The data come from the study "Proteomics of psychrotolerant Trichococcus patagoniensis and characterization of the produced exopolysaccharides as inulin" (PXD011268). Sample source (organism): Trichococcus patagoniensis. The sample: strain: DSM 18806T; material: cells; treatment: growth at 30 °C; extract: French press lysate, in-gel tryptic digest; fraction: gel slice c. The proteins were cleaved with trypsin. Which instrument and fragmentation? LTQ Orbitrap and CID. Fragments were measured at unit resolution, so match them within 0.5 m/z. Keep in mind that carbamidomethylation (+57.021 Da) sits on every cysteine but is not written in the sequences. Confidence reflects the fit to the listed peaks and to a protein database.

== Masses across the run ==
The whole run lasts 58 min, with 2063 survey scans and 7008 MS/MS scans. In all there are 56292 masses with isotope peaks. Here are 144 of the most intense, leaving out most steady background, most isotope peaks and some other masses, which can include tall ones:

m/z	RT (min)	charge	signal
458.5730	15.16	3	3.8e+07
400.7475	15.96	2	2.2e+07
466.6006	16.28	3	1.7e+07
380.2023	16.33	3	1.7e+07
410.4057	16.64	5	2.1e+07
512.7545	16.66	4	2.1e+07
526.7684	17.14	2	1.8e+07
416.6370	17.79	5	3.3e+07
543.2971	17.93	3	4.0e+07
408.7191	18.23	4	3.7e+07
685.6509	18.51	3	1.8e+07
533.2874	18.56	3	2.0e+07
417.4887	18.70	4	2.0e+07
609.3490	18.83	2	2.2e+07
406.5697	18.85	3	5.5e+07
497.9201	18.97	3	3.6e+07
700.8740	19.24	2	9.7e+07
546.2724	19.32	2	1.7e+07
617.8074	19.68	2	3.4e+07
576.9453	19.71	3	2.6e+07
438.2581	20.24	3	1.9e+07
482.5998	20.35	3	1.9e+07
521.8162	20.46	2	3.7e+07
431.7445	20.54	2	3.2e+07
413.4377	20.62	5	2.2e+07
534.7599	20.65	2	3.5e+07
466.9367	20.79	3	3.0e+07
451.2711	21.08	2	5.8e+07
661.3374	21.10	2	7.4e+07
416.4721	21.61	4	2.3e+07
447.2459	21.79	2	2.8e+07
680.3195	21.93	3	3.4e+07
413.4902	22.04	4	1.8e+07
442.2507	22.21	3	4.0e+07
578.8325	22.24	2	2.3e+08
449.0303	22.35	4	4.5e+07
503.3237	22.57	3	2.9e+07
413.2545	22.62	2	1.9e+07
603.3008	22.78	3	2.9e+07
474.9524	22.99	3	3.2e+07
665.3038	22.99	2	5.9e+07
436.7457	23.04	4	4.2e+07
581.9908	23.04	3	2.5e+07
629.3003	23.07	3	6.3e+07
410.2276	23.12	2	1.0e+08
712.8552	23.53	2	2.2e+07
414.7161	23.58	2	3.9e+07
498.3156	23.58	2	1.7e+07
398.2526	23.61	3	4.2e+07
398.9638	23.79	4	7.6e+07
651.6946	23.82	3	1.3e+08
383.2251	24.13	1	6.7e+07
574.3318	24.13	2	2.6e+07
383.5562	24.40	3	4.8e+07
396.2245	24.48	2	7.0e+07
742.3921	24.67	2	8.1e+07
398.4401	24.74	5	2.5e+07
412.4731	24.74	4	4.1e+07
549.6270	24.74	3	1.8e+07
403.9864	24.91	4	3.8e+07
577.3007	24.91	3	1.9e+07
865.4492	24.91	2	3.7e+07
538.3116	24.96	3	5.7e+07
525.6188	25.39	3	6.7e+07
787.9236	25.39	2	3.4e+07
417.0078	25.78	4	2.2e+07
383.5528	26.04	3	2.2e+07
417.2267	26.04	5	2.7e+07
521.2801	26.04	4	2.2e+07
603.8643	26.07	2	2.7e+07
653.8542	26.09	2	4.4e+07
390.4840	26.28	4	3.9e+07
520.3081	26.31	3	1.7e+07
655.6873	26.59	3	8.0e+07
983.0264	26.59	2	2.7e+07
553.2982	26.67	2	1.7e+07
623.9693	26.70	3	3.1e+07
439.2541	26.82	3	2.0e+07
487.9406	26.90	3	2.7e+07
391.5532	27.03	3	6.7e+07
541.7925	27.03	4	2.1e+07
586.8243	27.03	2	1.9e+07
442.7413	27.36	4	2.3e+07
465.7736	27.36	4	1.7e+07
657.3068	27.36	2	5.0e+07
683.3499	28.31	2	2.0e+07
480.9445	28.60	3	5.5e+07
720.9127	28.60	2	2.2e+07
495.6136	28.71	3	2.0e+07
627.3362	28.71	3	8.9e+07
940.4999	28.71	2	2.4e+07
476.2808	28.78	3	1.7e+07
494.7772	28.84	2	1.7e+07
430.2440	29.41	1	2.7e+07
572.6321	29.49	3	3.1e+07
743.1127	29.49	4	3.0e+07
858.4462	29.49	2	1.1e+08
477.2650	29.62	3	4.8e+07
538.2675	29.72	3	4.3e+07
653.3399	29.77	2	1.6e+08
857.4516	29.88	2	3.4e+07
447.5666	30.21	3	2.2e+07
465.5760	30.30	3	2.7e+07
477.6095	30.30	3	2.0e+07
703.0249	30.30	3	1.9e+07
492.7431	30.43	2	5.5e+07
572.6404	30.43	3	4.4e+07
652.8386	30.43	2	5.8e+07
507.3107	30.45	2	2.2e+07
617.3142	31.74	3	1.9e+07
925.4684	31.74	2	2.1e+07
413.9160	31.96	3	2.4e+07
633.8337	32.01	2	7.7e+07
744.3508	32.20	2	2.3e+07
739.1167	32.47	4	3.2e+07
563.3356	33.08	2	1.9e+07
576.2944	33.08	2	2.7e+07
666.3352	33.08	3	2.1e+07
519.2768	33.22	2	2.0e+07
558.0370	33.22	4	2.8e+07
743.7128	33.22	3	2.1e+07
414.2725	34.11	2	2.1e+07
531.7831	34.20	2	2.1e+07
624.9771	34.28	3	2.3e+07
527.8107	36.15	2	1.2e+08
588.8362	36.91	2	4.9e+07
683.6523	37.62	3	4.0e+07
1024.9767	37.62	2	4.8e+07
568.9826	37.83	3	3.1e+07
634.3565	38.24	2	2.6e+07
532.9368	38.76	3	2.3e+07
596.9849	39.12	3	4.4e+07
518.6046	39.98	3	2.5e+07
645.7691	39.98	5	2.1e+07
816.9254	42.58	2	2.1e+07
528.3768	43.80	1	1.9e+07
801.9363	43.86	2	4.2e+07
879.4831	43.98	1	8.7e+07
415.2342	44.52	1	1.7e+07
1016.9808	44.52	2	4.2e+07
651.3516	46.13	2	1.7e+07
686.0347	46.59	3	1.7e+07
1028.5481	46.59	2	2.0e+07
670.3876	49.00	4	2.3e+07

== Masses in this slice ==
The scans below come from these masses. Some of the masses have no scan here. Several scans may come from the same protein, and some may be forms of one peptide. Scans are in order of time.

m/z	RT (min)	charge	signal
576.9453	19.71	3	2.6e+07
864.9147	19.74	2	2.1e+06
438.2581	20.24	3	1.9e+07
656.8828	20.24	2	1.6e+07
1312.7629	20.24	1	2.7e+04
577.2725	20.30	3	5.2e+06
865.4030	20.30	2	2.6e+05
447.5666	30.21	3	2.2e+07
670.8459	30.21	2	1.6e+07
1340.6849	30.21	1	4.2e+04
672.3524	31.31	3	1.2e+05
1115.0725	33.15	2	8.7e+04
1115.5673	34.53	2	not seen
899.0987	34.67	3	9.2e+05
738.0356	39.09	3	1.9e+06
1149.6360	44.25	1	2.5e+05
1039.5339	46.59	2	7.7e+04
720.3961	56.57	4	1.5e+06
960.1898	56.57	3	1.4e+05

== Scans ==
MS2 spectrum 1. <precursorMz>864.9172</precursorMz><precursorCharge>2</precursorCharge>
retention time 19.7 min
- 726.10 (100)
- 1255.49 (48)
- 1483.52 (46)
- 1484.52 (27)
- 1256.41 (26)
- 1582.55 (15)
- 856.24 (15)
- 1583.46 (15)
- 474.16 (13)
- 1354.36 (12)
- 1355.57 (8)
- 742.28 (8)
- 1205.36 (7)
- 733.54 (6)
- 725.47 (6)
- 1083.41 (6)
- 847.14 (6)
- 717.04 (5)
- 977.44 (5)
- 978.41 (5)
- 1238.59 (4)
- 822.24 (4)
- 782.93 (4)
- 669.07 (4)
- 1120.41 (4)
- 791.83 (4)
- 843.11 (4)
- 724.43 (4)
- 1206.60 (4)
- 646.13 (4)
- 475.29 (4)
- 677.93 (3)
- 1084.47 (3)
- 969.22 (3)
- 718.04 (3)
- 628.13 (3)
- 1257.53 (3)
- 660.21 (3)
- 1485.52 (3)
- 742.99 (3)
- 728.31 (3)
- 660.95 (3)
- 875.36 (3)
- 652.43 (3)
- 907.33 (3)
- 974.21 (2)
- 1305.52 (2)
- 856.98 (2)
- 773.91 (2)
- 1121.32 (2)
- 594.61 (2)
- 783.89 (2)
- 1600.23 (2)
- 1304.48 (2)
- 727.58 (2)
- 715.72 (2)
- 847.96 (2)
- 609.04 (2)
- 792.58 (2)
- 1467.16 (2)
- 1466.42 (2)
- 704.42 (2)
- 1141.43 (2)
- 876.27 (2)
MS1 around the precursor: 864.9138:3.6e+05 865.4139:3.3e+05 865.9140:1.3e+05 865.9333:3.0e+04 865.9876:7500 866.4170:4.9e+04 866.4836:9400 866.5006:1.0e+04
Peak identities:
ion	m/z
y4	474.16
y6	646.13
y8	907.33
y10	1120.41
y13 2+	726.10
b5	609.04
b7	822.24
b8	969.22
b9	1083.41
b11	1255.49
b12	1354.36
b13	1483.52
b14	1582.55
y7-H2O	742.28
b13-NH3	1466.42
y4 M+1	475.29
b9 M+1	1084.47
y10 M+1	1121.32
b11 M+1	1256.41
b13 M+1	1484.52
b14 M+1	1583.46
Ranked matches:
- YDTTQGRFNGDVEVK: very high

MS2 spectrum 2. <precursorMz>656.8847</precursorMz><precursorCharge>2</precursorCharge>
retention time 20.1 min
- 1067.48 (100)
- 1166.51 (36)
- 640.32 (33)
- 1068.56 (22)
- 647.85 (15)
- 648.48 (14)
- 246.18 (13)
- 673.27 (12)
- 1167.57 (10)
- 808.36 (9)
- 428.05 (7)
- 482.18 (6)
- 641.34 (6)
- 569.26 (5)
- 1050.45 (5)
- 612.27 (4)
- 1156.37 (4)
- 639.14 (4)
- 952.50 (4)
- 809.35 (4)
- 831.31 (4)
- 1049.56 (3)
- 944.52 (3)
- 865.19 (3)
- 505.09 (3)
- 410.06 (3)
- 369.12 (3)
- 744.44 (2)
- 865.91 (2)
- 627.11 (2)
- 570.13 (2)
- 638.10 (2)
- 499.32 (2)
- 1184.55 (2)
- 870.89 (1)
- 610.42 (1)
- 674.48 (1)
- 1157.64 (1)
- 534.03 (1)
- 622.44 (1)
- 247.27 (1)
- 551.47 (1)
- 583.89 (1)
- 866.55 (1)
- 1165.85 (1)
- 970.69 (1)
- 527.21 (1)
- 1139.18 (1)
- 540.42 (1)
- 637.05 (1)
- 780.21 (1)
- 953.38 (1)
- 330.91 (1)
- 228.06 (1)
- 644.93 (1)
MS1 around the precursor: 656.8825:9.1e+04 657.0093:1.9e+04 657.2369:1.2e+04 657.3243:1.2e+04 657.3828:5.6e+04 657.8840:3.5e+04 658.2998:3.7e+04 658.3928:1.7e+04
Peak identities:
ion	m/z
y2	246.18
y5	505.09
y7	673.27
y9	831.31
y10	944.52
b3	369.12
b4	482.18
b5	569.26
b6	640.32
b8	808.36
b10	952.50
b11	1067.48
b12	1166.51
b11-H2O	1049.56
b11-NH3	1050.45
a6	612.27
parent-H2O 2+	647.85
parent-NH3 2+	648.48
b5 M+1	570.13
b6 M+1	641.34
b8 M+1	809.35
b10 M+1	953.38
b11 M+1	1068.56
b12 M+1	1167.57
Ranked matches:
- RVLLSAPAGSDVK: very high

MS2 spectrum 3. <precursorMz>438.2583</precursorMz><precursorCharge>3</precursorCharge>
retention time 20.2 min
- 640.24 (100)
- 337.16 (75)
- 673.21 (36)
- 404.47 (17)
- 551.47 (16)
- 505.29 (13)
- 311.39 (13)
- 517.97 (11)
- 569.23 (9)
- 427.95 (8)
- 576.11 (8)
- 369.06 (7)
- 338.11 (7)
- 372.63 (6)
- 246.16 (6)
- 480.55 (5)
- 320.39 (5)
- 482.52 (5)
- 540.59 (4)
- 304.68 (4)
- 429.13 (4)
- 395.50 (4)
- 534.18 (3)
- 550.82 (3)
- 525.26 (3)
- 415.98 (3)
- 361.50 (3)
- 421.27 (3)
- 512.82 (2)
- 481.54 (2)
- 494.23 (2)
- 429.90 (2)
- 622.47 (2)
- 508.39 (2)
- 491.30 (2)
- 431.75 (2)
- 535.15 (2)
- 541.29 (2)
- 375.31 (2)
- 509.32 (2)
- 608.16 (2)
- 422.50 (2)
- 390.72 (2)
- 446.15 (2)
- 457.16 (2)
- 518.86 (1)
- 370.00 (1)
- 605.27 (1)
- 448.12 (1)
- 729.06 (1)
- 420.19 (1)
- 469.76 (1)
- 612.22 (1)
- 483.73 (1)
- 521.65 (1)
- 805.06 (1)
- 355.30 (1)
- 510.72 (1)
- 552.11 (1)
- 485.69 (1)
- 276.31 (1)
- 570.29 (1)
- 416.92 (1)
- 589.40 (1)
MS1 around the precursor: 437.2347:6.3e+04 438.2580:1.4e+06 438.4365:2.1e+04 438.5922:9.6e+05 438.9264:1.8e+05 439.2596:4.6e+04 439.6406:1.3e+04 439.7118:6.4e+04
The same neutral mass as scan 2, at another charge and at about the same time. The peaks in common include scan 2's b5, b6, y2, y5 and y7.
Peak identities:
ion	m/z
y2	246.16
y5	505.29
y6	576.11
y7	673.21
y7 2+	337.16
y8 2+	372.63
b5	569.23
b6	640.24
b8 2+	404.47
b11 2+	534.18
b6-H2O 2+	311.39
b5 M+1	570.29
Ranked matches:
- RVLLSAPAGSDVK: very high

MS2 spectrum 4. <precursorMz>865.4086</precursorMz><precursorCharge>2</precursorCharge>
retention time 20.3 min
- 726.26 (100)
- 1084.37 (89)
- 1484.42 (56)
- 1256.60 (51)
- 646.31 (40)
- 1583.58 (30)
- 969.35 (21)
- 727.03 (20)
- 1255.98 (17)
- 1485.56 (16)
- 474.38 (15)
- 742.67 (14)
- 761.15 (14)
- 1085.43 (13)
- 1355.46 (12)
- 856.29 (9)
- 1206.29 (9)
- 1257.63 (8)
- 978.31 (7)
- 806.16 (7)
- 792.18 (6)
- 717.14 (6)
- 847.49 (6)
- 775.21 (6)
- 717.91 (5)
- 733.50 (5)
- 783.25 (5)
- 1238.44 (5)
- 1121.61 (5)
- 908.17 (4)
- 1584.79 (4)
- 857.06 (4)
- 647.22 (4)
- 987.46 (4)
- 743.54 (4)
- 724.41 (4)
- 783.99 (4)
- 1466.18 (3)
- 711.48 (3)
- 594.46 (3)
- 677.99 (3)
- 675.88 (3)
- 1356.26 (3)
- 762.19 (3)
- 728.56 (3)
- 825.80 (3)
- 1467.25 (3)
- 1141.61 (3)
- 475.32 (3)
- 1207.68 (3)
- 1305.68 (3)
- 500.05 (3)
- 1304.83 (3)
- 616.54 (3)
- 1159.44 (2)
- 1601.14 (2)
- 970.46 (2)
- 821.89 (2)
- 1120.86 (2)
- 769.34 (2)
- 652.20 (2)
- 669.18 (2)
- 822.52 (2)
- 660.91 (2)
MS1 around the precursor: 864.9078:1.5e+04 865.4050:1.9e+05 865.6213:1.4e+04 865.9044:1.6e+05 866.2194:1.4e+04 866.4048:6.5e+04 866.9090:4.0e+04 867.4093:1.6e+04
Compared with scan 1, this peptide measures about 0.98 Da heavier. The peaks in common include scan 1's b8, y4, y6 and y13 2+.
Peak identities:
ion	m/z
y4	474.38
y6	646.31
y7	761.15
y10	1121.61
y12 2+	675.88
y13 2+	726.26
b8	969.35
b9	1084.37
b11	1256.60
b12	1355.46
b13	1484.42
b13 2+	742.67
b14	1583.58
b11-H2O	1238.44
parent-H2O 2+	856.29
y4 M+1	475.32
y6 M+1	647.22
y7 M+1	762.19
b8 M+1	970.46
b9 M+1	1085.43
b11 M+1	1257.63
b13 M+1	1485.56
Ranked matches:
- YDTTQGRFN(+0.98)GDVEVK: very high

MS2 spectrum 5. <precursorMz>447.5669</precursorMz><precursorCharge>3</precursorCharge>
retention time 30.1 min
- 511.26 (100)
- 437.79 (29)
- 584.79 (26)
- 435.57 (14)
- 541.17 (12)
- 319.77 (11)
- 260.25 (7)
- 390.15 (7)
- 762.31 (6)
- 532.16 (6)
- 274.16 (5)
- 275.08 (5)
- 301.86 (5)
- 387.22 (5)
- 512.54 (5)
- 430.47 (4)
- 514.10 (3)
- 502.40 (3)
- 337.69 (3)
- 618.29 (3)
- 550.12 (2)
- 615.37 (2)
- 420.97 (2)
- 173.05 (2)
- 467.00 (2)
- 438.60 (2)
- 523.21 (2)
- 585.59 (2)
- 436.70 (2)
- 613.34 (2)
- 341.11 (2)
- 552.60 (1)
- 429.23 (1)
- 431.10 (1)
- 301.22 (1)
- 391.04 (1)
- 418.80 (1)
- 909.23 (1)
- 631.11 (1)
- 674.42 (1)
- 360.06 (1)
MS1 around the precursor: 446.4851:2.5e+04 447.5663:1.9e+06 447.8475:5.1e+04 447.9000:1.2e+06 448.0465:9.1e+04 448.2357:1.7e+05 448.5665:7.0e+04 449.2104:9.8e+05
Peak identities:
ion	m/z
y2	260.25
y6 2+	337.69
y7 2+	387.22
y8 2+	437.79
y9 2+	511.26
y10 2+	584.79
b2	173.05
b3	319.77
b10 2+	541.17
y9-H2O 2+	502.40
b5-H2O	550.12
b10-H2O 2+	532.16
Ranked matches:
- DGFFTVNGKDIK: very high

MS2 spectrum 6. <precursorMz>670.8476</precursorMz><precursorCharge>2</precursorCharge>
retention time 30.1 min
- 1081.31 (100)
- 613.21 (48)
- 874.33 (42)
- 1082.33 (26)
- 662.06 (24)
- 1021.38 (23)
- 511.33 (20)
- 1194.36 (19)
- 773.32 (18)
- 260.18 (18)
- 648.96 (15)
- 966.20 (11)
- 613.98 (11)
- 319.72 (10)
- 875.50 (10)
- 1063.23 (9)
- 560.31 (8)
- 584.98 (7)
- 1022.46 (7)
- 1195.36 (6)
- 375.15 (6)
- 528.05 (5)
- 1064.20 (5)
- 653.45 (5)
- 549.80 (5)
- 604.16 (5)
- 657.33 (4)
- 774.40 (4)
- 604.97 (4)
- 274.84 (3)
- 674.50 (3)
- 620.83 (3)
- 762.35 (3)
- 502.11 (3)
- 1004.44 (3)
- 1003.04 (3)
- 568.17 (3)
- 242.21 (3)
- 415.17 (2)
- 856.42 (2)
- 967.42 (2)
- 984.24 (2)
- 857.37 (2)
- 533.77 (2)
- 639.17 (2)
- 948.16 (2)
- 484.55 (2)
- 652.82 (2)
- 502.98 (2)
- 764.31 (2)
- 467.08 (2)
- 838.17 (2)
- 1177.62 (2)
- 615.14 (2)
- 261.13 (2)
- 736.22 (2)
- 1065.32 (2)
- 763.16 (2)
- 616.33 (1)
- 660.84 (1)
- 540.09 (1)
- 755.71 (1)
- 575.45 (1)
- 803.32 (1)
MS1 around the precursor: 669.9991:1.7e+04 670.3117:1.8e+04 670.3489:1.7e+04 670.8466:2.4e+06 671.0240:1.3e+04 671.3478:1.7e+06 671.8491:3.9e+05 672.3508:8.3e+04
The same neutral mass as scan 5, at another charge and at about the same time. The peaks in common include that scan's b3, y2 and y9 2+.
Peak identities:
ion	m/z
y2	260.18
y3	375.15
y5	560.31
y7	773.32
y8	874.33
y9	1021.38
y9 2+	511.33
y11 2+	613.21
b3	319.72
b5	568.17
b8	838.17
b9	966.20
b10	1081.31
b11	1194.36
y6-NH3	657.33
y8-H2O	856.42
y9-NH3	1004.44
b6-H2O	648.96
b9-H2O	948.16
b10-H2O	1063.23
a6	639.17
y7 M+1	774.40
y8 M+1	875.50
y9 M+1	1022.46
b10 M+1	1082.33
b11 M+1	1195.36
Ranked matches:
- DGFFTVNGKDIK: very high

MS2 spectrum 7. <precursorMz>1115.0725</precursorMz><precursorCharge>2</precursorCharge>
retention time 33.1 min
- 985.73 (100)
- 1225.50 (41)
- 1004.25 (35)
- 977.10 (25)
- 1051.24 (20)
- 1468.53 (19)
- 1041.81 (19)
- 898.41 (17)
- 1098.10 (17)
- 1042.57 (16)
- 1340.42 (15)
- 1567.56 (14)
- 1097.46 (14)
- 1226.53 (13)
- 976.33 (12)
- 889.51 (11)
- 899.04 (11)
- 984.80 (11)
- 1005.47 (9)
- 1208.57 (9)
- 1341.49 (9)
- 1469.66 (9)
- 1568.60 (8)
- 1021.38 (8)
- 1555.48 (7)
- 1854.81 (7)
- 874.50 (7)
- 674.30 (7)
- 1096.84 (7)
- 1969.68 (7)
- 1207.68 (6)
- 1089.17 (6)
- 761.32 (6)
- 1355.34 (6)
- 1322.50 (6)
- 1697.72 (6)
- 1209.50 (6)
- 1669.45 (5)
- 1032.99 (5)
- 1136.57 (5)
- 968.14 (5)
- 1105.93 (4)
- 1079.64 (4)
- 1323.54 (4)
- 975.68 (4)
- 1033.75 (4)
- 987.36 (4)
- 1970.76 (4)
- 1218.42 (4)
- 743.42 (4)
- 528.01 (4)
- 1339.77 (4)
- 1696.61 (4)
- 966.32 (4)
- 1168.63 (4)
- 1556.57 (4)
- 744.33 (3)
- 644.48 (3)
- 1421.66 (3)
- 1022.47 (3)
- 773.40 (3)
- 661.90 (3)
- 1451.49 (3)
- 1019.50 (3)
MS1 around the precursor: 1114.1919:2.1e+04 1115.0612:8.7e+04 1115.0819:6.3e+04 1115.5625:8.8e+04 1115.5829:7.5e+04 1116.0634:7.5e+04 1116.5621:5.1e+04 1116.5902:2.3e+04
Against scan 6, this peptide measures about 888.45 Da heavier. The peaks in common include that scan's y7, y8 and y9. Shifted by that mass: that scan's b9 to 1854.81 (b17 here), b10 to 1969.68 (b18 here).
Peak identities:
ion	m/z
y6	674.30
y7	773.40
y8	874.50
y9	1021.38
y10	1168.63
y11	1225.50
y12	1340.42
y13	1468.53
y14	1567.56
y15	1696.61
y16 2+	898.41
y18 2+	984.80
b7	761.32
b9	1004.25
b12	1355.34
b14	1555.48
b15	1669.45
b17	1854.81
b18	1969.68
b18 2+	985.73
y12-H2O	1322.50
y13-NH3	1451.49
b9-NH3	987.36
a9	976.33
y16-H2O 2+ or b8	889.51
b19 2+ or y19 2+	1041.81
b11 or y11-NH3	1208.57
parent-H2O 2+	1105.93
y9 M+1	1022.47
y11 M+1	1226.53
y12 M+1	1341.49
y13 M+1	1469.66
b14 M+1	1556.57
y14 M+1	1568.60
b18 M+1	1970.76
Ranked matches:
- FNGDVEVKDGFFTVNGKDIK: very high

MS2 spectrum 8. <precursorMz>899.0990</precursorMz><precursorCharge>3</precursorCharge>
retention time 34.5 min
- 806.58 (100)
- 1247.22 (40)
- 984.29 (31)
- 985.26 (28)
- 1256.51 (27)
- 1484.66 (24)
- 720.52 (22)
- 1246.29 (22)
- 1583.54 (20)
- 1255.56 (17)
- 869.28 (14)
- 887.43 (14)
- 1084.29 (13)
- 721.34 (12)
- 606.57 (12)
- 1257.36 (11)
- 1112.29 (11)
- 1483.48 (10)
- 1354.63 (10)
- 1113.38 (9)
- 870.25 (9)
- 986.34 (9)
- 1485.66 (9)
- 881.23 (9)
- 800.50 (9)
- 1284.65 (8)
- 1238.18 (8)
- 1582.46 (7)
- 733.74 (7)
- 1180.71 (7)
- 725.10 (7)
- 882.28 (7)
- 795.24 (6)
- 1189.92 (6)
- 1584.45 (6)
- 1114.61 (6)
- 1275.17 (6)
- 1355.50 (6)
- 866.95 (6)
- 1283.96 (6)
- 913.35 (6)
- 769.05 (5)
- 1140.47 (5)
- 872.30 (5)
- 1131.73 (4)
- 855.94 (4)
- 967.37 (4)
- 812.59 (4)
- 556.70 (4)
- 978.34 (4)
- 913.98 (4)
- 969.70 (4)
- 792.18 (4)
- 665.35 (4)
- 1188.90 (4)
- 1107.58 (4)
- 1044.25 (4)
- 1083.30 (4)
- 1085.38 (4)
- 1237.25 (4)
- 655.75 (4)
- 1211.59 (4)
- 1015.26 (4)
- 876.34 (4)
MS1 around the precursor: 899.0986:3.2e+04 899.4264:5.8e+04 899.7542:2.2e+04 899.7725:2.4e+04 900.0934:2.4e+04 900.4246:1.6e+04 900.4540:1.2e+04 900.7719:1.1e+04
Against scan 4, the neutral mass is about 965.47 Da heavier. Recurring here: that scan's b9, b11 and b14.
Peak identities:
ion	m/z
y6	665.35
y8	869.28
y9	984.29
y10	1112.29
y10 2+	556.70
y11	1211.59
y13 2+	720.52
b9	1084.29
b11	1256.51
b14	1583.54
b14 2+	792.18
b16 2+	913.98
b22 2+	1246.29
b23 2+	1275.17
y7-NH3	795.24
y9-NH3	967.37
y15 2+ or y22 3+	806.58
y8 M+1	870.25
b9 M+1	1085.38
b11 M+1	1257.36
b14 M+1	1584.45
Ranked matches:
- YDTTQGRFN(+0.98)GDVEVKDGFFTVNGK: moderate
- YDTTQGRFNGDVEVKDGFFTVNGK at M+1: very low

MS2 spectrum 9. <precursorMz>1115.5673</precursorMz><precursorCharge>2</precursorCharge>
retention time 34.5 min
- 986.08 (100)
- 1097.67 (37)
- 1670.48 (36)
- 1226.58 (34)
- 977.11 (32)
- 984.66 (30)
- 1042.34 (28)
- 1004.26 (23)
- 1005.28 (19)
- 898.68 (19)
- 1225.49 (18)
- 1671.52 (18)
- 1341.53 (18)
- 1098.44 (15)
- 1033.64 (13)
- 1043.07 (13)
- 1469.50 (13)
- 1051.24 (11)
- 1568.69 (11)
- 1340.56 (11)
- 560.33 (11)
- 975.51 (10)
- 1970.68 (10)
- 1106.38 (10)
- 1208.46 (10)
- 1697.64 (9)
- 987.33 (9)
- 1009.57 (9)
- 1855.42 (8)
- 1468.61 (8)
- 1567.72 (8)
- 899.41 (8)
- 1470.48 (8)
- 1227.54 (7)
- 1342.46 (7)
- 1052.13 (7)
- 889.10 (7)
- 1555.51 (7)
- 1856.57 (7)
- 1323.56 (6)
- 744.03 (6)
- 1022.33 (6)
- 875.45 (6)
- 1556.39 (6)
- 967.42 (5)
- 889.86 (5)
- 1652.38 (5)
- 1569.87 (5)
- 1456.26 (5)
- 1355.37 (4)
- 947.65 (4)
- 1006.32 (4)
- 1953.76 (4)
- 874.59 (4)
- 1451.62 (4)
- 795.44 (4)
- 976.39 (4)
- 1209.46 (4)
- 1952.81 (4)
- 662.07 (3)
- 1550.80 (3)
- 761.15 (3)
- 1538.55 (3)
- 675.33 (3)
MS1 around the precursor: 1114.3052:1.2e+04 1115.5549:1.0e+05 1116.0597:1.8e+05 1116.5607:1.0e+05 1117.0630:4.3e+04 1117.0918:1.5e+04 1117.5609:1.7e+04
Compared with scan 7, the neutral mass is about 0.99 Da heavier. Recurring here: scan 7's b7, b9, b12, b14, b18 2+ and y16 2+.
Peak identities:
ion	m/z
y5	560.33
y6	675.33
y8	875.45
y9	1022.33
y11	1226.58
y12	1341.53
y13	1469.50
y14	1568.69
y15	1697.64
y16 2+	898.68
b6	662.07
b7	761.15
b9	1004.26
b11	1208.46
b12	1355.37
b14	1555.51
b15	1670.48
b18	1970.68
b18 2+	986.08
y12-H2O	1323.56
y13-H2O	1451.62
y14-H2O	1550.80
b7-NH3	744.03
b14-NH3	1538.55
b18-H2O	1952.81
b18-H2O 2+	977.11
b19 2+ or y19 2+	1042.34
parent-H2O 2+	1106.38
y11 M+1	1227.54
y12 M+1	1342.46
y13 M+1	1470.48
b14 M+1	1556.39
y14 M+1	1569.87
b15 M+1	1671.52
Ranked matches:
- FNGDVEVKDGFFTVN(+0.98)GKDIK: very high

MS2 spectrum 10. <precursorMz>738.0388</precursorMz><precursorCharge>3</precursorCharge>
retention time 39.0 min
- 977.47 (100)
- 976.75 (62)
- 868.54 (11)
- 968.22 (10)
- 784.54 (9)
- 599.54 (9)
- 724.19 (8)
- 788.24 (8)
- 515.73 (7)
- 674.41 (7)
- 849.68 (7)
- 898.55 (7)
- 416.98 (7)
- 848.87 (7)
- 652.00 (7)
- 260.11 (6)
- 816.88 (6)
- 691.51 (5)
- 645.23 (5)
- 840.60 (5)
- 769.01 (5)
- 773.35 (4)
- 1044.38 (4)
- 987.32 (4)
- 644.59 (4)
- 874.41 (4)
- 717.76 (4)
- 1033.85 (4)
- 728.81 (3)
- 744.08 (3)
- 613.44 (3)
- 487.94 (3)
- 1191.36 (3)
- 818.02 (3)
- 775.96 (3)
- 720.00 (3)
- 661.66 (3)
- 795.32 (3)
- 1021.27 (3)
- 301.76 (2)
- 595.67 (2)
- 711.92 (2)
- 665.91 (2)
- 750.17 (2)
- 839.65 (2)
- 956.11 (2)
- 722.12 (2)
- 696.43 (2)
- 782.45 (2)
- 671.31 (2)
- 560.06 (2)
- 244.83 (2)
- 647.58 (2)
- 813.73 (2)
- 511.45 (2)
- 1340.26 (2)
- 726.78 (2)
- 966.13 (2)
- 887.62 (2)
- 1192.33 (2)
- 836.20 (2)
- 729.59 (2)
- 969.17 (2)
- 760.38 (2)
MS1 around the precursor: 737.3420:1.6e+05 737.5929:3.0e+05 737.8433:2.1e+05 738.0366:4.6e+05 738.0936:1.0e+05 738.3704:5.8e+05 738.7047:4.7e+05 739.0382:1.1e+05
Against scan 7, this peptide measures about 17.04 Da lighter. Recurring here: scan 7's y6, y7, y8 and y16 2+. Moved by the same mass, divided by the ion's charge: that scan's b7 to 744.08, b9 to 987.32, b18 2+ to 976.75.
Peak identities:
ion	m/z
y2	260.11
y6	674.41
y7	773.35
y8	874.41
y14 2+	784.54
y15 2+	848.87
y16 2+	898.55
y16 3+	599.54
y17 2+	956.11
b4	416.98
b6	645.23
b7	744.08
b9	987.32
b10	1044.38
b11	1191.36
b18 2+	976.75
b18-H2O 2+ or b18-NH3 2+	968.22
b11 M+1	1192.33
Ranked matches:
- FN(-17.03)GDVEVKDGFFTVNGKDIK: moderate

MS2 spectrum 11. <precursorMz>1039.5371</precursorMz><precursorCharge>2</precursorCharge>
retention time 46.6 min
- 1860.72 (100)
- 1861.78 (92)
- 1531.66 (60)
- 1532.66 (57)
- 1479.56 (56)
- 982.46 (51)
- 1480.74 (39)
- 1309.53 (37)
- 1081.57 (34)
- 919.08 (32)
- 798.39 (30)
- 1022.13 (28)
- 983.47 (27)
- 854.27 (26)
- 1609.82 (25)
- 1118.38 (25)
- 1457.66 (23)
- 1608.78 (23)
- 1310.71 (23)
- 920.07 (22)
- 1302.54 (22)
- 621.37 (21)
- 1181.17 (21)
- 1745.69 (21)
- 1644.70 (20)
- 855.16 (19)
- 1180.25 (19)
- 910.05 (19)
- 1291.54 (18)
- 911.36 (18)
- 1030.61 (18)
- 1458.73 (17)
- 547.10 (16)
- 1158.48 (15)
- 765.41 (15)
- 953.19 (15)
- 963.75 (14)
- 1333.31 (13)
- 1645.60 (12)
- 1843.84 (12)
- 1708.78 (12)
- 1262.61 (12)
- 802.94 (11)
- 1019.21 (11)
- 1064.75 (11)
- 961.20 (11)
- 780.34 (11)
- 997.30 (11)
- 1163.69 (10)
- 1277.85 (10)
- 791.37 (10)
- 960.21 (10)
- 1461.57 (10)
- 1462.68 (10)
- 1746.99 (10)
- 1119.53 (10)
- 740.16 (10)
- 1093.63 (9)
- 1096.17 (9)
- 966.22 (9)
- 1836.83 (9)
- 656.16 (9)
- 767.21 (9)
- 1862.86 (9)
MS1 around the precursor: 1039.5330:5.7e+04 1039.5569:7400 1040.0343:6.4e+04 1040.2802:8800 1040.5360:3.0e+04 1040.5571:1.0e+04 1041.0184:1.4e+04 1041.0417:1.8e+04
Peak identities: none made
Ranked matches: unassigned

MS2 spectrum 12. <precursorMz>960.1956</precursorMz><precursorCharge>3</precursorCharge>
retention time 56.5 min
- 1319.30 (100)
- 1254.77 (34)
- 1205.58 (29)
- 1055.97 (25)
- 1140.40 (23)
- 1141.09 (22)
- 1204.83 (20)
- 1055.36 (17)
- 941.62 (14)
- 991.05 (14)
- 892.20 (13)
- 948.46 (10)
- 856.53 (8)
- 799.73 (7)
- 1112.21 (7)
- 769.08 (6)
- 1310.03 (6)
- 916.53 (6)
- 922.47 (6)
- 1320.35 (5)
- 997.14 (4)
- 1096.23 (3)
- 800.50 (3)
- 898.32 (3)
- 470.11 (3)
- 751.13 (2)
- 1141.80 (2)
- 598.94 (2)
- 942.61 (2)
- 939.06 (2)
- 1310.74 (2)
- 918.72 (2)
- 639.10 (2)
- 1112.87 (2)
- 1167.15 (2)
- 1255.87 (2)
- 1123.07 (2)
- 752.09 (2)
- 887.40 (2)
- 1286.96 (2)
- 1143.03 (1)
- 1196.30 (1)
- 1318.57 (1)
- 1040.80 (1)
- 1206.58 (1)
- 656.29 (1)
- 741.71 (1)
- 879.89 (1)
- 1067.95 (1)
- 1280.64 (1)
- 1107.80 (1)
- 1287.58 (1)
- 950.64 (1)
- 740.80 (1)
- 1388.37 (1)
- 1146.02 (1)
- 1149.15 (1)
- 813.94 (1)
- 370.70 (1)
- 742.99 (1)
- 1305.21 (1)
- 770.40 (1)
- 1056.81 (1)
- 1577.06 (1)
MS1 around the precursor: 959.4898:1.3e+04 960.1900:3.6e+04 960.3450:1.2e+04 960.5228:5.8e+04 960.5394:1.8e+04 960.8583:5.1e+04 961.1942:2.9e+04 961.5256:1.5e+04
Peak identities:
ion	m/z
y14 2+	799.73
y15 2+	856.53
y16 2+	892.20
y17 2+	941.62
y18 2+	991.05
y19 2+	1055.97
y20 2+	1112.21
y22 2+	1205.58
y23 2+	1254.77
y24 2+	1319.30
y25 3+	922.47
b4	470.11
b5	598.94
b7	769.08
b8	898.32
b9	997.14
b10	1096.23
b7-H2O	751.13
y21 2+ or b21-H2O 2+	1140.40
b7-H2O M+1	752.09
Ranked matches:
- IQEVEGIEVVAINDLTDAKM(+15.99)LAHLLK: very high

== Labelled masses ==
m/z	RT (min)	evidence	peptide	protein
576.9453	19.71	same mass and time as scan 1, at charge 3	YDTTQGRFNGDVEVK	Glyceraldehyde-3-phosphate dehydrogenase (A0A2T5IN64)
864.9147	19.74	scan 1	YDTTQGRFNGDVEVK	Glyceraldehyde-3-phosphate dehydrogenase (A0A2T5IN64)
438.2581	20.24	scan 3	RVLLSAPAGSDVK	Glyceraldehyde-3-phosphate dehydrogenase (A0A2T5IN64)
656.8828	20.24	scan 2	RVLLSAPAGSDVK	Glyceraldehyde-3-phosphate dehydrogenase (A0A2T5IN64)
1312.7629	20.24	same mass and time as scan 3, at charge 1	RVLLSAPAGSDVK	Glyceraldehyde-3-phosphate dehydrogenase (A0A2T5IN64)
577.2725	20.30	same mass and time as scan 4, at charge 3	YDTTQGRFN(+0.98)GDVEVK	Glyceraldehyde-3-phosphate dehydrogenase (A0A2T5IN64)
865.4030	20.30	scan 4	YDTTQGRFN(+0.98)GDVEVK	Glyceraldehyde-3-phosphate dehydrogenase (A0A2T5IN64)
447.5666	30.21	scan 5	DGFFTVNGKDIK	Glyceraldehyde-3-phosphate dehydrogenase (A0A2T5IN64)
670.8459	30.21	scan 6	DGFFTVNGKDIK	Glyceraldehyde-3-phosphate dehydrogenase (A0A2T5IN64)
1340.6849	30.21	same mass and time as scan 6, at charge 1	DGFFTVNGKDIK	Glyceraldehyde-3-phosphate dehydrogenase (A0A2T5IN64)
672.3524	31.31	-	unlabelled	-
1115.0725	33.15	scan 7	FNGDVEVKDGFFTVNGKDIK	Glyceraldehyde-3-phosphate dehydrogenase (A0A2T5IN64)
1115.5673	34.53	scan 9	FNGDVEVKDGFFTVN(+0.98)GKDIK	Glyceraldehyde-3-phosphate dehydrogenase (A0A2T5IN64)
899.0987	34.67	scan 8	YDTTQGRFN(+0.98)GDVEVKDGFFTVNGK (modification uncertain)	Glyceraldehyde-3-phosphate dehydrogenase (A0A2T5IN64)
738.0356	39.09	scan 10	FN(-17.03)GDVEVKDGFFTVNGKDIK (uncertain)	Glyceraldehyde-3-phosphate dehydrogenase (A0A2T5IN64), if the peptide is right
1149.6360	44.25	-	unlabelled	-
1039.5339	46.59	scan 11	unlabelled	-
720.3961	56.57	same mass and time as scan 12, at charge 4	IQEVEGIEVVAINDLTDAKM(+15.99)LAHLLK	Glyceraldehyde-3-phosphate dehydrogenase (A0A2T5IN64)
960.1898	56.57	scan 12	IQEVEGIEVVAINDLTDAKM(+15.99)LAHLLK	Glyceraldehyde-3-phosphate dehydrogenase (A0A2T5IN64)

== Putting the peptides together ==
- Scans 1, 2, 3, 4, 5, 6, 7, 8, 9 and 12: 6 peptides of Glyceraldehyde-3-phosphate dehydrogenase (C8U37_105161, A0A2T5IN64). These scans cover residues 21-73 and 116-128 of its 333 residues. Scan 10 may belong here too.